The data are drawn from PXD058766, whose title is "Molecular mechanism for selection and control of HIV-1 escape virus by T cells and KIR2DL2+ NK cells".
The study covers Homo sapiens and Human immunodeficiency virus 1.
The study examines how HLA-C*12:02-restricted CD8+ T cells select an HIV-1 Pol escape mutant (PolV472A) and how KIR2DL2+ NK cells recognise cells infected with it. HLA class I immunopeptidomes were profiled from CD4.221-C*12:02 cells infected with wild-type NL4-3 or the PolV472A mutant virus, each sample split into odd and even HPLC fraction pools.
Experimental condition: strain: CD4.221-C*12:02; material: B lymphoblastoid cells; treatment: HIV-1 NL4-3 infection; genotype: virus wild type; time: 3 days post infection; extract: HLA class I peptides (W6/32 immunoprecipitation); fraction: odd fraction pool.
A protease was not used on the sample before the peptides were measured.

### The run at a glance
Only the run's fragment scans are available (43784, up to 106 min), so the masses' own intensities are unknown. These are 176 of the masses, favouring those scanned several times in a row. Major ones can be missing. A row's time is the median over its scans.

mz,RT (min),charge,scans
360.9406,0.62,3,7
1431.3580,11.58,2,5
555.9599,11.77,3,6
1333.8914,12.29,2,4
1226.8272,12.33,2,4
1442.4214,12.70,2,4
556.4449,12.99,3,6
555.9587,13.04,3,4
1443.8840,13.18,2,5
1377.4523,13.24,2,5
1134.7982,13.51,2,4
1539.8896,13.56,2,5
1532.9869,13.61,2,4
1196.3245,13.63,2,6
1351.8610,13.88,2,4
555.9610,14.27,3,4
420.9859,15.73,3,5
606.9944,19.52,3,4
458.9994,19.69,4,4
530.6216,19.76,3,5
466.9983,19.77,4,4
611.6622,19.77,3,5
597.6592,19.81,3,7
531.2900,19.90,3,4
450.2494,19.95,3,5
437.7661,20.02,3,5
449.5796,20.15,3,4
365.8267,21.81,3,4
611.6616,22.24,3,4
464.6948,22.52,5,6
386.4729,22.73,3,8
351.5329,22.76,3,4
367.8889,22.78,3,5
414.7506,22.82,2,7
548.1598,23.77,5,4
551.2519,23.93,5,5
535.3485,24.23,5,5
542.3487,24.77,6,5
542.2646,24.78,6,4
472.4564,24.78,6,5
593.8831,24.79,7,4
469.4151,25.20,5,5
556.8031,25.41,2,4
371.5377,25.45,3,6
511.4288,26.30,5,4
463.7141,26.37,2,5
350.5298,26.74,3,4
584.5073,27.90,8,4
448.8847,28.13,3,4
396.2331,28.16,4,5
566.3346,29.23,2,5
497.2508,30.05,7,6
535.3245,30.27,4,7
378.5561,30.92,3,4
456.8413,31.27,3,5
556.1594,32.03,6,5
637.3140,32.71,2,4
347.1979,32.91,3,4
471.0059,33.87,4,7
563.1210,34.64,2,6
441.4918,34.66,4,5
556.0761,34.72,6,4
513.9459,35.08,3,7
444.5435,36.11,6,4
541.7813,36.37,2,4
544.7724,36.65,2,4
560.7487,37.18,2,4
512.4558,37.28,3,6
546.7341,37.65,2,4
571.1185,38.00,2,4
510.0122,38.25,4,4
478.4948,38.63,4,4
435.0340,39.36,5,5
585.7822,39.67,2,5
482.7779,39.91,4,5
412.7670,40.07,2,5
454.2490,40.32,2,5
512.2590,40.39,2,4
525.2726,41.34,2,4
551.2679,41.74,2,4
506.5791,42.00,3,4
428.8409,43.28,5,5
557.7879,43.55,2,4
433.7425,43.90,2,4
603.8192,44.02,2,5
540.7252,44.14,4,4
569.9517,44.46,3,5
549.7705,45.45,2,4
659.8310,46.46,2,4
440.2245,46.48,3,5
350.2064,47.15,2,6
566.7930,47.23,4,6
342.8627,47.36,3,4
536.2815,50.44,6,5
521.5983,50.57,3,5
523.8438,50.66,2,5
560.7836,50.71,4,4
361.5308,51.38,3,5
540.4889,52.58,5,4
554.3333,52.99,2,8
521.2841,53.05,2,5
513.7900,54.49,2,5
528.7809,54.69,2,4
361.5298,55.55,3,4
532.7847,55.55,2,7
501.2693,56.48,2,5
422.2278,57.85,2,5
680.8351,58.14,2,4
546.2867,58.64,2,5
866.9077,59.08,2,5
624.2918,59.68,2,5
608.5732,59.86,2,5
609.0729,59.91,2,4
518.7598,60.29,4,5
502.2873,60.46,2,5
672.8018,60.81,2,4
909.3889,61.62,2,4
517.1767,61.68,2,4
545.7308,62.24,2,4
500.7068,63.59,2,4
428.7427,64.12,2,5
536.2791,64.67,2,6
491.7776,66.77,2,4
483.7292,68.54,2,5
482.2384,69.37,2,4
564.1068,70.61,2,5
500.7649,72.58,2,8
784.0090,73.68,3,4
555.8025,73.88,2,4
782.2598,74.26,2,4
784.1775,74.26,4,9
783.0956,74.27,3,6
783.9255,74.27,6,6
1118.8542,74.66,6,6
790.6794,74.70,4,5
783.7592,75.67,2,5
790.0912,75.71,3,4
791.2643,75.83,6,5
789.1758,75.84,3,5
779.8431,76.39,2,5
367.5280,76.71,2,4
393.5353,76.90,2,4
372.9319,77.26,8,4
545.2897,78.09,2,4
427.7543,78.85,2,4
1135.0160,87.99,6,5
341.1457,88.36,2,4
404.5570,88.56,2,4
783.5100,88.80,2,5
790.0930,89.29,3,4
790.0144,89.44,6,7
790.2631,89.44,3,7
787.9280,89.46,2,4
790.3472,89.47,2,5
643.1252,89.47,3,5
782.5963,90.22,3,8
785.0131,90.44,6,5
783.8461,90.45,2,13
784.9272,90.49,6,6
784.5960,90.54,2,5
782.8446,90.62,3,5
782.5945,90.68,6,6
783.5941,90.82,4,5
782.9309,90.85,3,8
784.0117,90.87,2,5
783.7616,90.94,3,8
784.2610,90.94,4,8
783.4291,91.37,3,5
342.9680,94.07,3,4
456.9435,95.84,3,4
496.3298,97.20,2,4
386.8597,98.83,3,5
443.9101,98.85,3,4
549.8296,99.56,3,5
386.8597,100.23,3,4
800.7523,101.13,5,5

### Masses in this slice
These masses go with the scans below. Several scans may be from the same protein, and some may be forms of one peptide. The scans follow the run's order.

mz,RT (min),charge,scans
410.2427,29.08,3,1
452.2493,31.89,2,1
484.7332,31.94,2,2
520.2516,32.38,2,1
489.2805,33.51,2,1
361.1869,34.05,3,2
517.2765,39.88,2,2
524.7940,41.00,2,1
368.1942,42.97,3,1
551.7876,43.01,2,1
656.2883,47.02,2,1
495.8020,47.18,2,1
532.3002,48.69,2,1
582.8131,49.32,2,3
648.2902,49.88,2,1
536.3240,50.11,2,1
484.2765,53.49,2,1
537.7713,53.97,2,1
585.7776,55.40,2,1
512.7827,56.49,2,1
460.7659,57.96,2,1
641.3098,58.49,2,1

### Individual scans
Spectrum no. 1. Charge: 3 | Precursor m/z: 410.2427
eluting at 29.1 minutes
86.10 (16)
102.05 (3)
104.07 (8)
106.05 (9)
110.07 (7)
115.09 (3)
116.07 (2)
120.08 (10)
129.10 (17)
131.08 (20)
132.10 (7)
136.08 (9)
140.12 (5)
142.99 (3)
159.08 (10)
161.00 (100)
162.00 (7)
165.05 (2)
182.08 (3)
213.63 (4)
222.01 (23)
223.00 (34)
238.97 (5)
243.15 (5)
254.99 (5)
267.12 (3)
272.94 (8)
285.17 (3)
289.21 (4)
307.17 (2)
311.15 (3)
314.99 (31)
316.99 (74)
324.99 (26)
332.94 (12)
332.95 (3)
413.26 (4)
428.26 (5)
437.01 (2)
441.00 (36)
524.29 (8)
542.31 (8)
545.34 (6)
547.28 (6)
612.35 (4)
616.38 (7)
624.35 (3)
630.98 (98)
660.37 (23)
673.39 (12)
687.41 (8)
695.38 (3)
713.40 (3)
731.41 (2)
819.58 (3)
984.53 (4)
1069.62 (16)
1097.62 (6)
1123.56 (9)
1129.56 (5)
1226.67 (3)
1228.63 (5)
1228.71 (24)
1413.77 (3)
Peak identities: y1 (132.10), y5 (545.34), y6 (616.38), y7 (687.41), b2 (285.17), b3 (413.26), b4 (542.31), b5++ (307.17), b9 (984.53), b10 (1097.62), b4-H2O (524.29), a10 (1069.62), parent (1228.71), immonium L/I (86.10), immonium E (102.05)
Suggested sequence: RQKEAASRGIL (strong)
From: Small VCP/p97-interacting protein (SVIP, Q8NHG7)

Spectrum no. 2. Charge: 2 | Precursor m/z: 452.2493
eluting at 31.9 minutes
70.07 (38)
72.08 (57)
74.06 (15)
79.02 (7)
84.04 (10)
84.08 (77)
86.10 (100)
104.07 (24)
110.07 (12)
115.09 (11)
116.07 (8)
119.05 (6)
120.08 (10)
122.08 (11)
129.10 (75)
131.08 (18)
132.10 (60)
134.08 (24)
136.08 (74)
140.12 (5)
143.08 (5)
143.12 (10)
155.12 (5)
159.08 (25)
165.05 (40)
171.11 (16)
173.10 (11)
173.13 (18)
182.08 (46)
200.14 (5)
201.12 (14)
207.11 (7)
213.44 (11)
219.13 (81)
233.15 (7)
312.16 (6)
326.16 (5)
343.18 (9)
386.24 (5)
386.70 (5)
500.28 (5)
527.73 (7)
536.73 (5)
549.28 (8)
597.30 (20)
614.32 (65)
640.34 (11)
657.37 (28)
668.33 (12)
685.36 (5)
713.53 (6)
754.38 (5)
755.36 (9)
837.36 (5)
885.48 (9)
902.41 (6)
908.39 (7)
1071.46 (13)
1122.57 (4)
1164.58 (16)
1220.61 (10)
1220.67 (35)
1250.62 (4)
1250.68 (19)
Peak identities: y1 (132.10), y2 (219.13), b2 (159.08), b4 (386.24), b5 (500.28), b6 (614.32), b7 (685.36), b7++ (343.18), b8++ (386.70), y2-H2O (201.12), b6-NH3 (597.30), b7-NH3 (668.33), b8-H2O (754.38), b8-NH3 (755.36), a2 (131.08), a7 (657.37), immonium V (72.08), immonium K-NH3 (84.08), immonium L/I (86.10)
Suggested sequence: SAKVNNASL (very strong)
From: Non-selective voltage-gated ion channel VDAC3 (VDAC3, Q9Y277)

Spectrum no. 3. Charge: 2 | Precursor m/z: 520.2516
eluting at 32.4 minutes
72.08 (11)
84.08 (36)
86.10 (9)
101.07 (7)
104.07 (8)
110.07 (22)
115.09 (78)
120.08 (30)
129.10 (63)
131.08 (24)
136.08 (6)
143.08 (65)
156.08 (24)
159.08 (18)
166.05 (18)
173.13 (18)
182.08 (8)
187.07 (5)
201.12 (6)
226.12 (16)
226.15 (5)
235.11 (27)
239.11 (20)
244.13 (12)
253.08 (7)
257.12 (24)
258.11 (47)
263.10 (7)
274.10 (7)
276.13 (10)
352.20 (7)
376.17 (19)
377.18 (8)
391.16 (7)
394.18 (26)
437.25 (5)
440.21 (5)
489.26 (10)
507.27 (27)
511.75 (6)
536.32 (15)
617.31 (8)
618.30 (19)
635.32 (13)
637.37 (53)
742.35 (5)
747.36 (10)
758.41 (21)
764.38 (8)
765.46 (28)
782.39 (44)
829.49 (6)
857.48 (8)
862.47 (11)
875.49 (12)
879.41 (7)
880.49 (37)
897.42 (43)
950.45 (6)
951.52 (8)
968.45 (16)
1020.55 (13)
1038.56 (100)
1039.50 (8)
Peak identities: y1 (156.08), y2 (257.12), y3 (394.18), y4 (507.27), y5 (635.32), y6 (782.39), y7 (897.42), y8 (968.45), b2 (143.08), b3 (258.11), y2-H2O (239.11), y3-H2O (376.17), y4-H2O (489.26), y5-H2O (617.31), y5-NH3 (618.30), y6-H2O (764.38), y7-H2O (879.41), y7-H2O++ (440.21), y8-H2O (950.45), a2 (115.09), parent (1039.50), internal-AD (187.07), internal-DF-CO (235.11), internal-DF (263.10), internal-FQ (276.13), internal-LHT (352.20), internal-DFQ (391.16), immonium L/I (86.10), immonium Q (101.07), immonium H (110.07), immonium F (120.08)
Suggested sequence: AADFQLHTH (very strong)
From: Non-selective voltage-gated ion channel VDAC3 (VDAC3, Q9Y277)
Likely co-fragmented peptide: SADKTVRVY, charge 2, m/z 519.78; its peaks: b2 (159.08), y1 (182.08), b3 (274.10), y3 (437.25), y4 (536.32), y5 (637.37), b7 (758.41), y6 (765.46), b8 (857.48), y7 (880.49), y8 (951.52)

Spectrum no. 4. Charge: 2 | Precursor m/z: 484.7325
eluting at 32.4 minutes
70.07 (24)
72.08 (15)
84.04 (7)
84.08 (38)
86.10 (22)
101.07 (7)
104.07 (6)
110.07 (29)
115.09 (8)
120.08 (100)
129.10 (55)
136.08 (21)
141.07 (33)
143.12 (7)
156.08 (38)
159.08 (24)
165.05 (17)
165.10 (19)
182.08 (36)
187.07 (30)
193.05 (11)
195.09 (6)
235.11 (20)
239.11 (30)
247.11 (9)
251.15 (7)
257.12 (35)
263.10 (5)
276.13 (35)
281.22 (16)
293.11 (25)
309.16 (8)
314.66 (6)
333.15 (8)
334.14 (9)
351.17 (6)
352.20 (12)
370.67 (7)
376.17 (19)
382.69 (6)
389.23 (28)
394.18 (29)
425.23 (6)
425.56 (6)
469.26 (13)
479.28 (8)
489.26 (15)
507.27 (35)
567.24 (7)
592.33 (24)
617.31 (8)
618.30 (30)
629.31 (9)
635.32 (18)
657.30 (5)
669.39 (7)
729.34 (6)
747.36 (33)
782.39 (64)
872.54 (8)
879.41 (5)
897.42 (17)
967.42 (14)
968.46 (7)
Compared with scan 3, the neutral mass is about 71.04 Da lighter. Recurring here: that scan's y1, y2, y3, y4, y5, y6 and y7. Shifted by that mass: that scan's b3 to 187.07 (b2 here).
Peak identities: y1 (156.08), y2 (257.12), y3 (394.18), y4 (507.27), y5 (635.32), y6 (782.39), y7 (897.42), b2 (187.07), b3 (334.14), y2-H2O (239.11), y3-H2O (376.17), y4-H2O (489.26), y5-H2O (617.31), y5-NH3 (618.30), y5-H2O++ (309.16), y6-H2O++ (382.69), y7-H2O (879.41), a2 (159.08), parent (968.46), internal-DF-CO (235.11), internal-LH (251.15), internal-DF (263.10), internal-FQ (276.13), internal-LHT (352.20), immonium Q-NH3 (84.04), immonium L/I (86.10), immonium Q (101.07), immonium H (110.07), immonium F (120.08)
Suggested sequence: ADFQLHTH (very strong)
From: Non-selective voltage-gated ion channel VDAC3 (VDAC3, Q9Y277)

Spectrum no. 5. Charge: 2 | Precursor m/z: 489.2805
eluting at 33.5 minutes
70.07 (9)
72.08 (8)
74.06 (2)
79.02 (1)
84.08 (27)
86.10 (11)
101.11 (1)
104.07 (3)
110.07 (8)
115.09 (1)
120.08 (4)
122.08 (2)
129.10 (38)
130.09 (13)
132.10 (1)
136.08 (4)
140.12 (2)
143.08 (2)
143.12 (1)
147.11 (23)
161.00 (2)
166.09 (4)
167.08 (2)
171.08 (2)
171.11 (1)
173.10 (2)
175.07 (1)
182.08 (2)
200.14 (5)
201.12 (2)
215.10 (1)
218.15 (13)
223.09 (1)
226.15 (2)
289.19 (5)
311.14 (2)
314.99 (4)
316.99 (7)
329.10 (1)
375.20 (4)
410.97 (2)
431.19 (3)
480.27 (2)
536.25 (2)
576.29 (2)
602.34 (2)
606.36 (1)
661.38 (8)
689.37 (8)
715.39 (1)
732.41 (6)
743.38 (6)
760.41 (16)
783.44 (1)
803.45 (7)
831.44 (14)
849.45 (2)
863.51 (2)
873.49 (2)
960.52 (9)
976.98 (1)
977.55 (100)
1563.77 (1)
Peak identities: y1 (147.11), y2 (218.15), y3 (289.19), y6 (606.36), y8 (863.51), b5 (576.29), b6 (689.37), b7 (760.41), b8 (831.44), y1-H2O (129.10), y1-NH3 (130.09), y2-H2O (200.14), y2-NH3 (201.12), b7-NH3 (743.38), a6 (661.38), a7 (732.41), a8 (803.45), parent-H2O++ (480.27), parent (977.55), immonium T (74.06), immonium K-NH3 (84.08), immonium L/I (86.10), immonium K (101.11), immonium F (120.08)
Suggested sequence: NTRFGIAAK (very strong)
From: Non-selective voltage-gated ion channel VDAC3 (VDAC3, Q9Y277) (or a close relative)

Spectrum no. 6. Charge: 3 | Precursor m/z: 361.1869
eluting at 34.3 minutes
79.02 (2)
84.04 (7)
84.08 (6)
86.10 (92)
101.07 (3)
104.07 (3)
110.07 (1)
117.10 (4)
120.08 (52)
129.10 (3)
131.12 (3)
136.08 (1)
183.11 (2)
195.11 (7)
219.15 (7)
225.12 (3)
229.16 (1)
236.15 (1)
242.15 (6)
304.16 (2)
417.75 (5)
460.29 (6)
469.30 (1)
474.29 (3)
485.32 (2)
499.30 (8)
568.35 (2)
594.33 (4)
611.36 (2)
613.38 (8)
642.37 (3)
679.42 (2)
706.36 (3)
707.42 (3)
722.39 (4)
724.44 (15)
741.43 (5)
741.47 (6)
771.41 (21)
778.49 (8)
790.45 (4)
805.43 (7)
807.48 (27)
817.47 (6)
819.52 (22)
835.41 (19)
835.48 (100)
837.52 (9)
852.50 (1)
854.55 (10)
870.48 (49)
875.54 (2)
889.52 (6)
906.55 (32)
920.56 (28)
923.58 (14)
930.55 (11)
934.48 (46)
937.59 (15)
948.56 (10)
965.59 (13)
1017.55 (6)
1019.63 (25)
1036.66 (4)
Peak identities: y2 (304.16), y6 (835.41), b7 (934.48), y6-CH4SO (771.41), y7-CH4SO (870.48), a2 (219.15), immonium E-H2O (84.04), immonium L/I (86.10), immonium F (120.08)
Suggested sequence: FVRDM[Oxidation]IRE (moderate)
From: Large ribosomal subunit protein eL36 (RPL36, Q9Y3U8), if the peptide is right

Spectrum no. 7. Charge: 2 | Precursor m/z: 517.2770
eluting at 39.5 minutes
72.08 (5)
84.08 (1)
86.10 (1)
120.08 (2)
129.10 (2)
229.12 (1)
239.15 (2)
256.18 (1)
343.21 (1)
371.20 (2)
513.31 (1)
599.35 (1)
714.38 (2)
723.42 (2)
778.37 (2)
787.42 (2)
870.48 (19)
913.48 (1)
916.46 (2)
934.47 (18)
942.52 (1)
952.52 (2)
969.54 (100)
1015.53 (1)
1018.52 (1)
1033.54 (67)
Peak identities: y6 (778.37), y7 (934.47), b2 (256.18), b3 (371.20), b6 (787.42), b7 (916.46), y2-H2O (229.12), y5-CH4SO (599.35), y6-CH4SO (714.38), y7-CH4SO (870.48), b2-NH3 (239.15), b6-CH4SO (723.42), a3 (343.21), parent (1033.54), immonium V (72.08), immonium L/I (86.10)
Suggested sequence: VRDM[Oxidation]IREV (very strong)
From: Large ribosomal subunit protein eL36 (RPL36, Q9Y3U8)

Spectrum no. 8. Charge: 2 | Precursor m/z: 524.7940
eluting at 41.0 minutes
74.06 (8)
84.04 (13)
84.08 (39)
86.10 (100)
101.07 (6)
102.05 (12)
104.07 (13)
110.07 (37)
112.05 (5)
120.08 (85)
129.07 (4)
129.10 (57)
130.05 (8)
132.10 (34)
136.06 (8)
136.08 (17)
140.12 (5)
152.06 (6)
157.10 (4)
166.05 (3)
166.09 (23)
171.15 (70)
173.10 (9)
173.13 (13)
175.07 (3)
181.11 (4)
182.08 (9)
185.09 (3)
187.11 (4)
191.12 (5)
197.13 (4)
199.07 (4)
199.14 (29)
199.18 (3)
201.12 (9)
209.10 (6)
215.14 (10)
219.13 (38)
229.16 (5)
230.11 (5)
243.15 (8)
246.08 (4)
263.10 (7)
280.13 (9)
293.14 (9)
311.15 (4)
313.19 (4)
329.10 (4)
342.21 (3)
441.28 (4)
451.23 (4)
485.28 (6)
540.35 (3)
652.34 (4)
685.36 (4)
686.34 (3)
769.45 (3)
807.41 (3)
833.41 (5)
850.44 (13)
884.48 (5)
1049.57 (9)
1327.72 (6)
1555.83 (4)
Peak identities: y1 (166.09), y2 (280.13), y7 (850.44), b2 (199.14), b3 (313.19), b4 (441.28), b5 (540.35), b7 (769.45), y2-NH3 (263.10), y7-NH3 (833.41), a2 (171.15), internal-VNK (342.21), immonium T (74.06), immonium Q-NH3 (84.04), immonium K-NH3 (84.08), immonium Q (101.07), immonium F (120.08)
Suggested sequence: VVNKVTQNF (very strong)
From: Nipped-B-like protein (NIPBL, Q6KC79)

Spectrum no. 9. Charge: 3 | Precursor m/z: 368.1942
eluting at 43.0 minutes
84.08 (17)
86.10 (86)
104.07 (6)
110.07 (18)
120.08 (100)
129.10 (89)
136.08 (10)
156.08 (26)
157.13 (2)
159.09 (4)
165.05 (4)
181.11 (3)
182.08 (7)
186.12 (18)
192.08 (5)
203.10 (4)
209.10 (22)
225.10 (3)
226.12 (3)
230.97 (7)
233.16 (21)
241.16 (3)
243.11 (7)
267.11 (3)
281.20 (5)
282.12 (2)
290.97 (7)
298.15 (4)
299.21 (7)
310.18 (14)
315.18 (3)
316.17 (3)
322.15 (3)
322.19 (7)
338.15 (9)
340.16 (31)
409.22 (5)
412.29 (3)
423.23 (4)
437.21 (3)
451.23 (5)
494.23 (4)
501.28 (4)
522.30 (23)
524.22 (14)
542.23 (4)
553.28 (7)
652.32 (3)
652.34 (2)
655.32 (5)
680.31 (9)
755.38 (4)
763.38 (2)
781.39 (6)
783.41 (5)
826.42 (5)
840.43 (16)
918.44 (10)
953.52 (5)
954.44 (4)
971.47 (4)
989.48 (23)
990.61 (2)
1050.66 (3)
Peak identities: y1 (182.08), y2 (310.18), y4 (553.28), y5 (652.34), y6 (781.39), y7 (918.44), y8 (989.48), b3 (322.19), b4 (451.23), b4++ (226.12), y6-H2O (763.38), y8-H2O (971.47), a2 (157.13), a4 (423.23), internal-AHE (338.15), internal-AHEV (437.21), immonium K-NH3 (84.08), immonium L/I (86.10), immonium H (110.07), immonium Y (136.08), immonium W (159.09)
Suggested sequence: LAHEVGWKY (very strong)
From: Large ribosomal subunit protein uL13 (RPL13A, P40429)

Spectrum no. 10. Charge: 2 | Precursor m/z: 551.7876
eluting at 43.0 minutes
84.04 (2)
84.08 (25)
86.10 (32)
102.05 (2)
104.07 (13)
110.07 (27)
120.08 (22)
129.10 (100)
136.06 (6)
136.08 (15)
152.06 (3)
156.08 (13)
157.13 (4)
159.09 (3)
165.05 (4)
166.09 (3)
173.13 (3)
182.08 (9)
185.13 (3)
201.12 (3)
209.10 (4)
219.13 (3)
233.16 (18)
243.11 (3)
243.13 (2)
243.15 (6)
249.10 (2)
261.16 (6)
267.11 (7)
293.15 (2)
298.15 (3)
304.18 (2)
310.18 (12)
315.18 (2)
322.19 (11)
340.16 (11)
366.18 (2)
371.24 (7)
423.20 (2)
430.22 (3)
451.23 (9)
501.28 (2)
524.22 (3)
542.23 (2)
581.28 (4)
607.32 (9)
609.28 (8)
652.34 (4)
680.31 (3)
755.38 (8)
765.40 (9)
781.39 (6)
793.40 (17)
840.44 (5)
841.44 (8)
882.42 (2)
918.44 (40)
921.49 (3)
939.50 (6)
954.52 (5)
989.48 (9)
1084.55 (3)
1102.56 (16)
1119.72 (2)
The same neutral mass as scan 9, at another charge and at about the same time. Shared peaks include scan 9's b3, b4, y1, y2, y5, y6, y7 and y8.
Peak identities: y1 (182.08), y2 (310.18), y5 (652.34), y6 (781.39), y7 (918.44), y8 (989.48), b2 (185.13), b3 (322.19), b4 (451.23), b6 (607.32), b7 (793.40), b8 (921.49), y2-NH3 (293.15), b3-H2O (304.18), a2 (157.13), a7 (765.40), parent (1102.56), internal-HEV (366.18), internal-HEVG (423.20), immonium E-H2O (84.04), immonium K-NH3 (84.08), immonium L/I (86.10), immonium E (102.05), immonium H (110.07), immonium Y (136.08), immonium W (159.09)
Suggested sequence: LAHEVGWKY (very strong)
From: Large ribosomal subunit protein uL13 (RPL13A, P40429)

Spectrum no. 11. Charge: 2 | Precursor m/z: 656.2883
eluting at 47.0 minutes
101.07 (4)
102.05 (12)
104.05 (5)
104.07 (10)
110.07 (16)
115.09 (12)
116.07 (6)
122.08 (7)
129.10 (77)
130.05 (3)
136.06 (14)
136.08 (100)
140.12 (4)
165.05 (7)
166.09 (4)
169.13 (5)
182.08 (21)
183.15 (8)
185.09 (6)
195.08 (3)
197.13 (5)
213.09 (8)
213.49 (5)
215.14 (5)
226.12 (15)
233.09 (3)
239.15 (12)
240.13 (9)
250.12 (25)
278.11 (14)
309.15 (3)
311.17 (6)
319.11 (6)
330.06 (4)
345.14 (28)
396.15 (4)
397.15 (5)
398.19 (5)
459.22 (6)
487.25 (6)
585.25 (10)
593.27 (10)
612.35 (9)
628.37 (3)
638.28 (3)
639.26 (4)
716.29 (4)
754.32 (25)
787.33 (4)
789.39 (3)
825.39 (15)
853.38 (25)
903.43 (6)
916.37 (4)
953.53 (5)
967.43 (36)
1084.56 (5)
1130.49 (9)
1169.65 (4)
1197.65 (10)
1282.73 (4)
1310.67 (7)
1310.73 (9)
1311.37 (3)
Peak identities: y1 (182.08), y2 (345.14), b3 (398.19), b7 (754.32), b8 (853.38), b9 (967.43), b10 (1130.49), y5-NH3 (638.28), b2-CH4SO (197.13), b6-CH4SO (593.27), b6-H2O (639.26), b8-CH4SO (789.39), b9-CH4SO (903.43), a8 (825.39), internal-PVN (311.17), internal-HSGD (397.15), immonium M (104.05), immonium H (110.07), immonium Y (136.08)
Suggested sequence: M[Oxidation]IHSGDPVNYY (very strong)
From: Small ribosomal subunit protein uS3 (RPS3, P23396)

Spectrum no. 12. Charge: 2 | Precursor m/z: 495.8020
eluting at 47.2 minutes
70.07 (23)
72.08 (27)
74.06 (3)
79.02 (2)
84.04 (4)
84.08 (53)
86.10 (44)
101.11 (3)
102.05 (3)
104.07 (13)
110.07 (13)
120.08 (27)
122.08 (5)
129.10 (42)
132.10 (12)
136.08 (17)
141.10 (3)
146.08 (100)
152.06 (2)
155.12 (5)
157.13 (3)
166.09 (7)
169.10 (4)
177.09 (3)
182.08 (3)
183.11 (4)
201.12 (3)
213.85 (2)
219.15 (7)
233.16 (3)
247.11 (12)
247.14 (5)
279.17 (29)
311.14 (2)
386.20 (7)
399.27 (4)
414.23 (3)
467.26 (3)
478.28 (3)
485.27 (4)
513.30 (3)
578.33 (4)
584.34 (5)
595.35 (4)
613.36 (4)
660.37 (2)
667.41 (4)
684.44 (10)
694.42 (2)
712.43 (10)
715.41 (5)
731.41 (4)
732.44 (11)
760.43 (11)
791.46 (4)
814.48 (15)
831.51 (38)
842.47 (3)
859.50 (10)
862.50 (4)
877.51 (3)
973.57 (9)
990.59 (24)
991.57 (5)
Peak identities: y1 (132.10), y2 (279.17), y7 (791.46), y8 (862.50), b4 (386.20), b6 (613.36), b7 (712.43), b8 (859.50), b2-NH3 (183.11), b6-H2O (595.35), b7-H2O (694.42), b8-NH3 (842.47), a1 (101.11), a7 (684.44), a8 (831.51), parent (990.59), internal-ADKV (414.23), immonium V (72.08), immonium K-NH3 (84.08), immonium L/I (86.10), immonium F (120.08)
Suggested sequence: KAADKVVFL (very strong)
From: Interleukin-17 receptor B (IL17RB, Q9NRM6)

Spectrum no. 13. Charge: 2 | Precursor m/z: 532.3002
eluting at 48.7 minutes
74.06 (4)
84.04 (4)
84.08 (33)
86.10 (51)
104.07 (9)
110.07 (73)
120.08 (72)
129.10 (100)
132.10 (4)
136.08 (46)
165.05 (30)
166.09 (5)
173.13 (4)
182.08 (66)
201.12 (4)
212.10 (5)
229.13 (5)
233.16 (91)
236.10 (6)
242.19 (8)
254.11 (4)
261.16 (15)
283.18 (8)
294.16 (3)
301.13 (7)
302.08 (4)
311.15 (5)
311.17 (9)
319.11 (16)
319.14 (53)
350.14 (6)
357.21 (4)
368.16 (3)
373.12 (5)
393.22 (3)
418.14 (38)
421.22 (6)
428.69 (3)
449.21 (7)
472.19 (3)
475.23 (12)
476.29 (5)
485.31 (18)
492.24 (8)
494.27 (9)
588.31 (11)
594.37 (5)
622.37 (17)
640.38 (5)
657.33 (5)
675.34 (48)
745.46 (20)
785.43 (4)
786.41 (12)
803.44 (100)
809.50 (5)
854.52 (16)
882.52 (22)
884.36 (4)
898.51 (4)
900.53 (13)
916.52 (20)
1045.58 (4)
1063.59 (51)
Peak identities: y1 (182.08), y2 (319.14), y4 (475.23), y5 (588.31), y6 (675.34), y7 (803.44), y8 (916.52), b2 (261.16), b4 (476.29), b7 (745.46), b8 (882.52), y2-H2O (301.13), y6-H2O (657.33), y7-H2O (785.43), y7-NH3 (786.41), y7-H2O++ (393.22), y8-H2O (898.51), a2 (233.16), a8 (854.52), parent (1063.59), internal-SL-CO (173.13), internal-SL (201.12), internal-LK (242.19), internal-GVH (294.16), internal-SLGV (357.21), immonium K-NH3 (84.08), immonium L/I (86.10), immonium H (110.07), immonium F (120.08), immonium Y (136.08)
Suggested sequence: FLKSLGVHY (very strong)
From: Nuclear prelamin A recognition factor (NARF, Q9UHQ1)

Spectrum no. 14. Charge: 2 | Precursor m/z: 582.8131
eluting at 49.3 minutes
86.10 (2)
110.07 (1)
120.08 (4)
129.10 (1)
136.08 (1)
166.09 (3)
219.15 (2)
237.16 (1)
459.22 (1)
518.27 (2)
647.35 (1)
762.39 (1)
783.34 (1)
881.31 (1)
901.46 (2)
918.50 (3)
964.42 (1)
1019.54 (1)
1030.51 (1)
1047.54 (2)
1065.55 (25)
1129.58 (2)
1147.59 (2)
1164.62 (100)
Peak identities: y5 (647.35), b4 (518.27), b7 (918.50), b8 (1047.54), b8-NH3 (1030.51), a2 (219.15), a8 (1019.54), parent (1164.62), immonium L/I (86.10), immonium F (120.08)
Suggested sequence: FVRDMIREV (strong)
From: Large ribosomal subunit protein eL36 (RPL36, Q9Y3U8)

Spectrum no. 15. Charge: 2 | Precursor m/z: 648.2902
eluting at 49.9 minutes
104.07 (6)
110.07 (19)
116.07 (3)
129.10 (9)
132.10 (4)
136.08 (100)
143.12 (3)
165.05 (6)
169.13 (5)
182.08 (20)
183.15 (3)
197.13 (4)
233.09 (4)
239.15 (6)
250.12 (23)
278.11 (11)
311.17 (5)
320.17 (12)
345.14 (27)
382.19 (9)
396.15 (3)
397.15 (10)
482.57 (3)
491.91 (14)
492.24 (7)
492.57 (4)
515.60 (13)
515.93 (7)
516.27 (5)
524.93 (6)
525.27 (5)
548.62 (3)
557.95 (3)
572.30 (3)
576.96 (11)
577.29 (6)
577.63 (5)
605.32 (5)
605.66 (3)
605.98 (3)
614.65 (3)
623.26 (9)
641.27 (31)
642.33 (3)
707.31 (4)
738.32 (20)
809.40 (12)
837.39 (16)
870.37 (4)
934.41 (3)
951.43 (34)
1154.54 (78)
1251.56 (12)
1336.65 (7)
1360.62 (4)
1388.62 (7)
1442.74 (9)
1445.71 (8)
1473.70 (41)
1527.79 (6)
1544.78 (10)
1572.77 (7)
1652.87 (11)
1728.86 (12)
Relative to scan 11, the neutral mass is about 16.00 Da lighter. Shared peaks include scan 11's y1 and y2. Shifted by that mass: scan 11's b3 to 382.19, b7 to 738.32, b8 to 837.39, b9 to 951.43.
Peak identities: y1 (182.08), y2 (345.14), b3 (382.19), b6 (641.27), b7 (738.32), b8 (837.39), b9 (951.43), b6-H2O (623.26), b9-NH3 (934.41), a8 (809.40), internal-PVN (311.17), internal-HSGD (397.15), immonium H (110.07), immonium Y (136.08)
Suggested sequence: MIHSGDPVNYY (very strong)
From: Small ribosomal subunit protein uS3 (RPS3, P23396)

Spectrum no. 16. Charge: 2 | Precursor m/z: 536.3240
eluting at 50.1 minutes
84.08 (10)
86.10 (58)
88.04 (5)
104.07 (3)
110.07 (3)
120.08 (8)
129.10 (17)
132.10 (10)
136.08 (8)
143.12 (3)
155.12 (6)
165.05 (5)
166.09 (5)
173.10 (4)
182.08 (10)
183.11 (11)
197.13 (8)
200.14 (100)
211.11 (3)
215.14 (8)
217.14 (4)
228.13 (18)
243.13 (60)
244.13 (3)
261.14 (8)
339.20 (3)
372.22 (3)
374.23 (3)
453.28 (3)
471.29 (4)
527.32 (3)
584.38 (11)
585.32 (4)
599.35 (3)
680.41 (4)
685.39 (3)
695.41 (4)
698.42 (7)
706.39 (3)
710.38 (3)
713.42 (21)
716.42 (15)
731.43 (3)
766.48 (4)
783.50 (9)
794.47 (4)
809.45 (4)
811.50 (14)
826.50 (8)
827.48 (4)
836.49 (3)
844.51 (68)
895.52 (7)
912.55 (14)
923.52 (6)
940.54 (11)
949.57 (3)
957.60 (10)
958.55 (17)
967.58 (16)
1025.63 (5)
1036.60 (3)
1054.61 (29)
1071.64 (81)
Peak identities: y1 (132.10), y2 (261.14), y3 (374.23), y6 (716.42), y7 (844.51), y8 (957.60), b2 (228.13), b5 (599.35), b6 (698.42), b7 (811.50), b8 (940.54), y2-H2O (243.13), y7-H2O (826.50), y7-NH3 (827.48), b2-NH3 (211.11), b3-NH3 (339.20), b6-H2O (680.41), b7-NH3 (794.47), b8-NH3 (923.52), a2 (200.14), a7 (783.50), a8 (912.55), parent-H2O++ (527.32), parent (1071.64), internal-KD (244.13), internal-KDK (372.22), internal-KDKV (471.29), immonium K-NH3 (84.08), immonium L/I (86.10), immonium D (88.04)
Suggested sequence: NIKDKVLEL (very strong)
From: Nipped-B-like protein (NIPBL, Q6KC79)

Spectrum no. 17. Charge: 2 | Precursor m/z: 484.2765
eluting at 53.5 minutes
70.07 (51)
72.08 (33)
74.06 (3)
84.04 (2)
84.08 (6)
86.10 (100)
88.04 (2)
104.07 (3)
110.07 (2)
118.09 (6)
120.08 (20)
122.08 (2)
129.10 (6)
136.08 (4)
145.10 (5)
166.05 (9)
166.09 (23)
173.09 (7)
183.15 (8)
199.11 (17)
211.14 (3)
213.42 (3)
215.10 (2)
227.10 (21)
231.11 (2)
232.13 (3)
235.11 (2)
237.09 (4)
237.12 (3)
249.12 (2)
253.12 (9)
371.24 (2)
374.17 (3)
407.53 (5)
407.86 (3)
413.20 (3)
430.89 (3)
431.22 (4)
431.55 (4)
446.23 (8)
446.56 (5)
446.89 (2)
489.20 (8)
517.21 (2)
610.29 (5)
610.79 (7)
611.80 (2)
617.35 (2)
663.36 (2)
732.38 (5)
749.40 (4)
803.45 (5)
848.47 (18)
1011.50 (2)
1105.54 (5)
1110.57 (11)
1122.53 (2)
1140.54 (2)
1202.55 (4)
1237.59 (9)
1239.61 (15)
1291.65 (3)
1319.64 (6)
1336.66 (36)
Peak identities: y1 (166.09), y2 (253.12), b2 (173.09), y2-H2O (235.11), y8-H2O (848.47), a1 (74.06), a2 (145.10), immonium K-NH3 (84.08), immonium L/I (86.10), immonium F (120.08)
Suggested sequence: TAKLLTSSF (strong)
From: Protein NLRC5 (NLRC5, Q86WI3)

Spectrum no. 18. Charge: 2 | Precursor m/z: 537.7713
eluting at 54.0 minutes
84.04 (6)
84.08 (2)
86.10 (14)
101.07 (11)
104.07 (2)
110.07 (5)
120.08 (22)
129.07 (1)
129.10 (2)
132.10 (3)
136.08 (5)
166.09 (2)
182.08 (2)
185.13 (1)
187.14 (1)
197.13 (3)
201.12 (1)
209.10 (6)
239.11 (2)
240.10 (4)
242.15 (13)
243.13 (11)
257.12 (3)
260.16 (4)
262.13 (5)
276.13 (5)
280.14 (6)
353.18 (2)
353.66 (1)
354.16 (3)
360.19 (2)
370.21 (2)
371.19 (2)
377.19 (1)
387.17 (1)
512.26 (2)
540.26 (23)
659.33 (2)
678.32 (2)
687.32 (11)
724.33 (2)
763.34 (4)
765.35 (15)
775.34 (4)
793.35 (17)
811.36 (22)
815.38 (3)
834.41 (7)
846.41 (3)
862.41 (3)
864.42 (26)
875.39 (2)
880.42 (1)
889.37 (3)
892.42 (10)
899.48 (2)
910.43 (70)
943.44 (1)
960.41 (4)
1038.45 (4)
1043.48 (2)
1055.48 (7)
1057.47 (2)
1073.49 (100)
Peak identities: y1 (132.10), y2 (260.16), b2 (209.10), b3 (280.14), b4 (377.19), b5 (540.26), b6 (687.32), b7 (815.38), b8 (943.44), y2-H2O (242.15), y2-NH3 (243.13), y3-H2O (370.21), y3-NH3 (371.19), b3-H2O (262.13), a5 (512.26), a6 (659.33), immonium Q-NH3 (84.04), immonium L/I (86.10), immonium Q (101.07), immonium H (110.07), immonium F (120.08), immonium Y (136.08)
Suggested sequence: HAAPYFQQL (very strong)
From: E1A-binding protein p400 (EP400, Q96L91)

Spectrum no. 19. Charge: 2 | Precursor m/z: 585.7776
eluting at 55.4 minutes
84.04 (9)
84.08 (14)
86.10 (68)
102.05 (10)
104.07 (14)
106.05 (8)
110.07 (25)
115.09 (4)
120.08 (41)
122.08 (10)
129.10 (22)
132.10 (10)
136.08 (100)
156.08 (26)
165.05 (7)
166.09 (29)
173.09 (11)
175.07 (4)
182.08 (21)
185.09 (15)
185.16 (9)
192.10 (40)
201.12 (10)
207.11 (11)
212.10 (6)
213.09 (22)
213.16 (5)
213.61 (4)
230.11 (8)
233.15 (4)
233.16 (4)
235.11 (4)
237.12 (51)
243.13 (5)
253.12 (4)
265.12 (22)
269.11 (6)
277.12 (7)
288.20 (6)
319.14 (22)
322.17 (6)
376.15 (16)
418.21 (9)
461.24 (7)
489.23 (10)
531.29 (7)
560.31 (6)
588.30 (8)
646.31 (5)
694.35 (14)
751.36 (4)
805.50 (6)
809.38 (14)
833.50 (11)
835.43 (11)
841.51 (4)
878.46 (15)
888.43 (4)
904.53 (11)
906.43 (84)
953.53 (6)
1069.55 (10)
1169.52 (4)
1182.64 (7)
Peak identities: y1 (156.08), y2 (319.14), y3 (418.21), y4 (531.29), y5 (694.35), y6 (809.38), y7 (906.43), b2 (265.12), y7-H2O (888.43), a2 (237.12), internal-PD-CO (185.09), internal-IV-CO (185.16), internal-PD (213.09), internal-IV (213.16), internal-PDY (376.15), internal-PDYI (489.23), internal-PDYIV (588.30), internal-PDYIVY (751.36), immonium L/I (86.10), immonium H (110.07), immonium Y (136.08)
Suggested sequence: YTPDYIVYH (very strong)
From: Pre-mRNA-splicing factor ATP-dependent RNA helicase PRP16 (DHX38, Q92620)

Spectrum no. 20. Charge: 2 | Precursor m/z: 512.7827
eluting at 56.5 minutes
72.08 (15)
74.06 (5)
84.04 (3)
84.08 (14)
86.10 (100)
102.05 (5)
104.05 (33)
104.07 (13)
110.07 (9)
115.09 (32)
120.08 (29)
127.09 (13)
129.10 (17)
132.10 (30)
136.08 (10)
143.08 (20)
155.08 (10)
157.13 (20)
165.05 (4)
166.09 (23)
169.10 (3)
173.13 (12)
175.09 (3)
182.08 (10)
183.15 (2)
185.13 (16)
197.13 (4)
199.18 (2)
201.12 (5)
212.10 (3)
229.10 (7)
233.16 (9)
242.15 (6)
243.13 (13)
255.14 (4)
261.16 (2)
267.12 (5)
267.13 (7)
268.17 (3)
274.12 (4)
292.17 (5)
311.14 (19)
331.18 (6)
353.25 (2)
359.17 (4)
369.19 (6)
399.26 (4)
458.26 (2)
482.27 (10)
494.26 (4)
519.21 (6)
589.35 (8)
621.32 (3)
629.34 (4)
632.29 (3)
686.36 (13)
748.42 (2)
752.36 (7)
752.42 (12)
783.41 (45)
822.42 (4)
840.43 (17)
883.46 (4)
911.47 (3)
Peak identities: y2 (255.14), y3 (369.19), y4 (482.27), y5 (629.34), y6 (686.36), y7 (783.41), y8 (840.43), y9 (911.47), b2 (185.13), b3 (242.15), a2 (157.13), internal-GP-CO (127.09), internal-GP (155.08), internal-GPG (212.10), internal-FI-CO (233.16), internal-FI (261.16), internal-GPGF (359.17), immonium V (72.08), immonium L/I (86.10), immonium H (110.07), immonium F (120.08)
Suggested sequence: IAGPGFINVH (very strong)
From: Arginine--tRNA ligase, cytoplasmic (RARS1, P54136)

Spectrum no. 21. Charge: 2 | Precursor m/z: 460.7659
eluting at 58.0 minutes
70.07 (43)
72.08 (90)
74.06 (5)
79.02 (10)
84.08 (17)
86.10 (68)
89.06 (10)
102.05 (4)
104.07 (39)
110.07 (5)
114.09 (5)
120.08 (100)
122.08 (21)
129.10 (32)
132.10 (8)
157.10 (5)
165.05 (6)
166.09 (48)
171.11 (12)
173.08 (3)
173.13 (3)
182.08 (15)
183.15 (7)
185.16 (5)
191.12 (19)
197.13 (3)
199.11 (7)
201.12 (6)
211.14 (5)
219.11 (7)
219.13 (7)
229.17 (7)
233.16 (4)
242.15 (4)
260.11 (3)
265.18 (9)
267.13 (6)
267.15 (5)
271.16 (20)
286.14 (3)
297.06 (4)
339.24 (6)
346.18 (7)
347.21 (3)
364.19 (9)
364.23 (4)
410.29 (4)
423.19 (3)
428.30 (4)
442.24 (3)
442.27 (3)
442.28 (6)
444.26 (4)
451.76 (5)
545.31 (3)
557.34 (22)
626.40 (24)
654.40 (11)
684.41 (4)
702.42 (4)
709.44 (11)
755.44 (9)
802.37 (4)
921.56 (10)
Peak identities: y1 (166.09), y2 (267.13), y3 (364.19), y6 (702.42), b2 (219.11), b3 (347.21), b4 (444.26), b5 (557.34), b6 (654.40), b7 (755.44), y3-H2O (346.18), y6-H2O (684.41), a2 (191.12), a6 (626.40), parent-H2O++ (451.76), internal-PT-CO (171.11), internal-PL-CO (183.15), internal-PT (199.11), internal-PL (211.14), internal-KPL (339.24), immonium P (70.07), immonium T (74.06), immonium K-NH3 (84.08), immonium L/I (86.10), immonium F (120.08)
Suggested sequence: FAKPLPTF (strong)
From: E1A-binding protein p400 (EP400, Q96L91)

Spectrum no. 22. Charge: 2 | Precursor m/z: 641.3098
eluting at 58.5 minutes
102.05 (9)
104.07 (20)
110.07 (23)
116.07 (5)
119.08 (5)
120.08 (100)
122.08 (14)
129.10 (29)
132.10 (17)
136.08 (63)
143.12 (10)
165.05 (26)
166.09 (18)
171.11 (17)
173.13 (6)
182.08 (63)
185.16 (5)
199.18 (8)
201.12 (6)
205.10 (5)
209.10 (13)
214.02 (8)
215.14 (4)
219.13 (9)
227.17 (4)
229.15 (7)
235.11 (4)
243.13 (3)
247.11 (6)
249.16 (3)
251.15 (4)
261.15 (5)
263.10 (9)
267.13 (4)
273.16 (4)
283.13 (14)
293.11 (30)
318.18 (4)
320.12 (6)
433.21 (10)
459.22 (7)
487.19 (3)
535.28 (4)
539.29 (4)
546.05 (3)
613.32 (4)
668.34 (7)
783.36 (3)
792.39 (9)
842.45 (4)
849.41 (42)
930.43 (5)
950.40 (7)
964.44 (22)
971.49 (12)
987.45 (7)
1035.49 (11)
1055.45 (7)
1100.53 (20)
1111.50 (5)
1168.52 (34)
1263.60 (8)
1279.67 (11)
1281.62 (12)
Peak identities: y1 (182.08), y6 (792.39), y7 (849.41), y8 (964.44), y9 (1111.50), y10 (1168.52), b2 (171.11), b3 (318.18), b4 (433.21), b8 (842.45), b9 (971.49), b10 (1100.53), y2-H2O (293.11), a2 (143.12), internal-GF (205.10), internal-FD-CO (235.11), internal-FD (263.10), internal-GFD (320.12), immonium E (102.05), immonium F (120.08), immonium Y (136.08)
Suggested sequence: LGFDGPRVEEY (very strong)
From: Protein NLRC5 (NLRC5, Q86WI3)

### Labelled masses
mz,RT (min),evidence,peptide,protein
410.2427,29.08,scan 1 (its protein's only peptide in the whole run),RQKEAASRGIL,SVIP (rests on one peptide)
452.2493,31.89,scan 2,SAKVNNASL,VDAC3
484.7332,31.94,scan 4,ADFQLHTH,VDAC3
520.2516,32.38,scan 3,AADFQLHTH,VDAC3
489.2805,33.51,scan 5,NTRFGIAAK,VDAC3 (or a close relative)
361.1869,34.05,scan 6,FVRDM[Oxidation]IRE (uncertain),"RPL36, if the peptide is right"
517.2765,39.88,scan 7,VRDM[Oxidation]IREV,RPL36
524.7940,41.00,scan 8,VVNKVTQNF,NIPBL
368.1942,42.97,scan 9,LAHEVGWKY,RPL13A
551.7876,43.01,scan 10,LAHEVGWKY,RPL13A
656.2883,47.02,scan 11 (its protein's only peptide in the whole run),M[Oxidation]IHSGDPVNYY,RPS3 (rests on one peptide)
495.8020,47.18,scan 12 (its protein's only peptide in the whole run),KAADKVVFL,IL17RB (rests on one peptide)
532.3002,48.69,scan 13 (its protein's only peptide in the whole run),FLKSLGVHY,NARF (rests on one peptide)
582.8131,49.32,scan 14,FVRDMIREV,RPL36
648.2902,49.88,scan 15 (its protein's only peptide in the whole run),MIHSGDPVNYY,RPS3 (rests on one peptide)
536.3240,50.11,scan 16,NIKDKVLEL,NIPBL
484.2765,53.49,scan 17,TAKLLTSSF,NLRC5
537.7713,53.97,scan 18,HAAPYFQQL,EP400
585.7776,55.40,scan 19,YTPDYIVYH,DHX38
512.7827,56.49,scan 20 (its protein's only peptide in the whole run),IAGPGFINVH,RARS1 (rests on one peptide)
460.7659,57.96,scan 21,FAKPLPTF,EP400
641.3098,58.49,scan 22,LGFDGPRVEEY,NLRC5

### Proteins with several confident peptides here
- Scans 2, 3, 4 and 5: 4 peptides of Non-selective voltage-gated ion channel VDAC3 (VDAC3, Q9Y277). These scans cover residues 175-183, 216-224 and 234-242 of its 283 residues. 1 of the peptides could also come from a close relative.
- Scans 7 and 14: 2 peptides of Large ribosomal subunit protein eL36 (RPL36, Q9Y3U8). These scans cover residues 39-47 of its 105 residues. Scan 6 may belong here too.
- Scans 8 and 16: 2 peptides of Nipped-B-like protein (NIPBL, Q6KC79). These scans cover residues 2095-2103 and 2168-2176 of its 2804 residues.
- Scans 17 and 22: 2 peptides of Protein NLRC5 (NLRC5, Q86WI3). These scans cover residues 365-375 and 1756-1764 of its 1866 residues.
- Scans 18 and 21: 2 peptides of E1A-binding protein p400 (EP400, Q96L91). These scans cover residues 1868-1876 and 2347-2354 of its 3159 residues.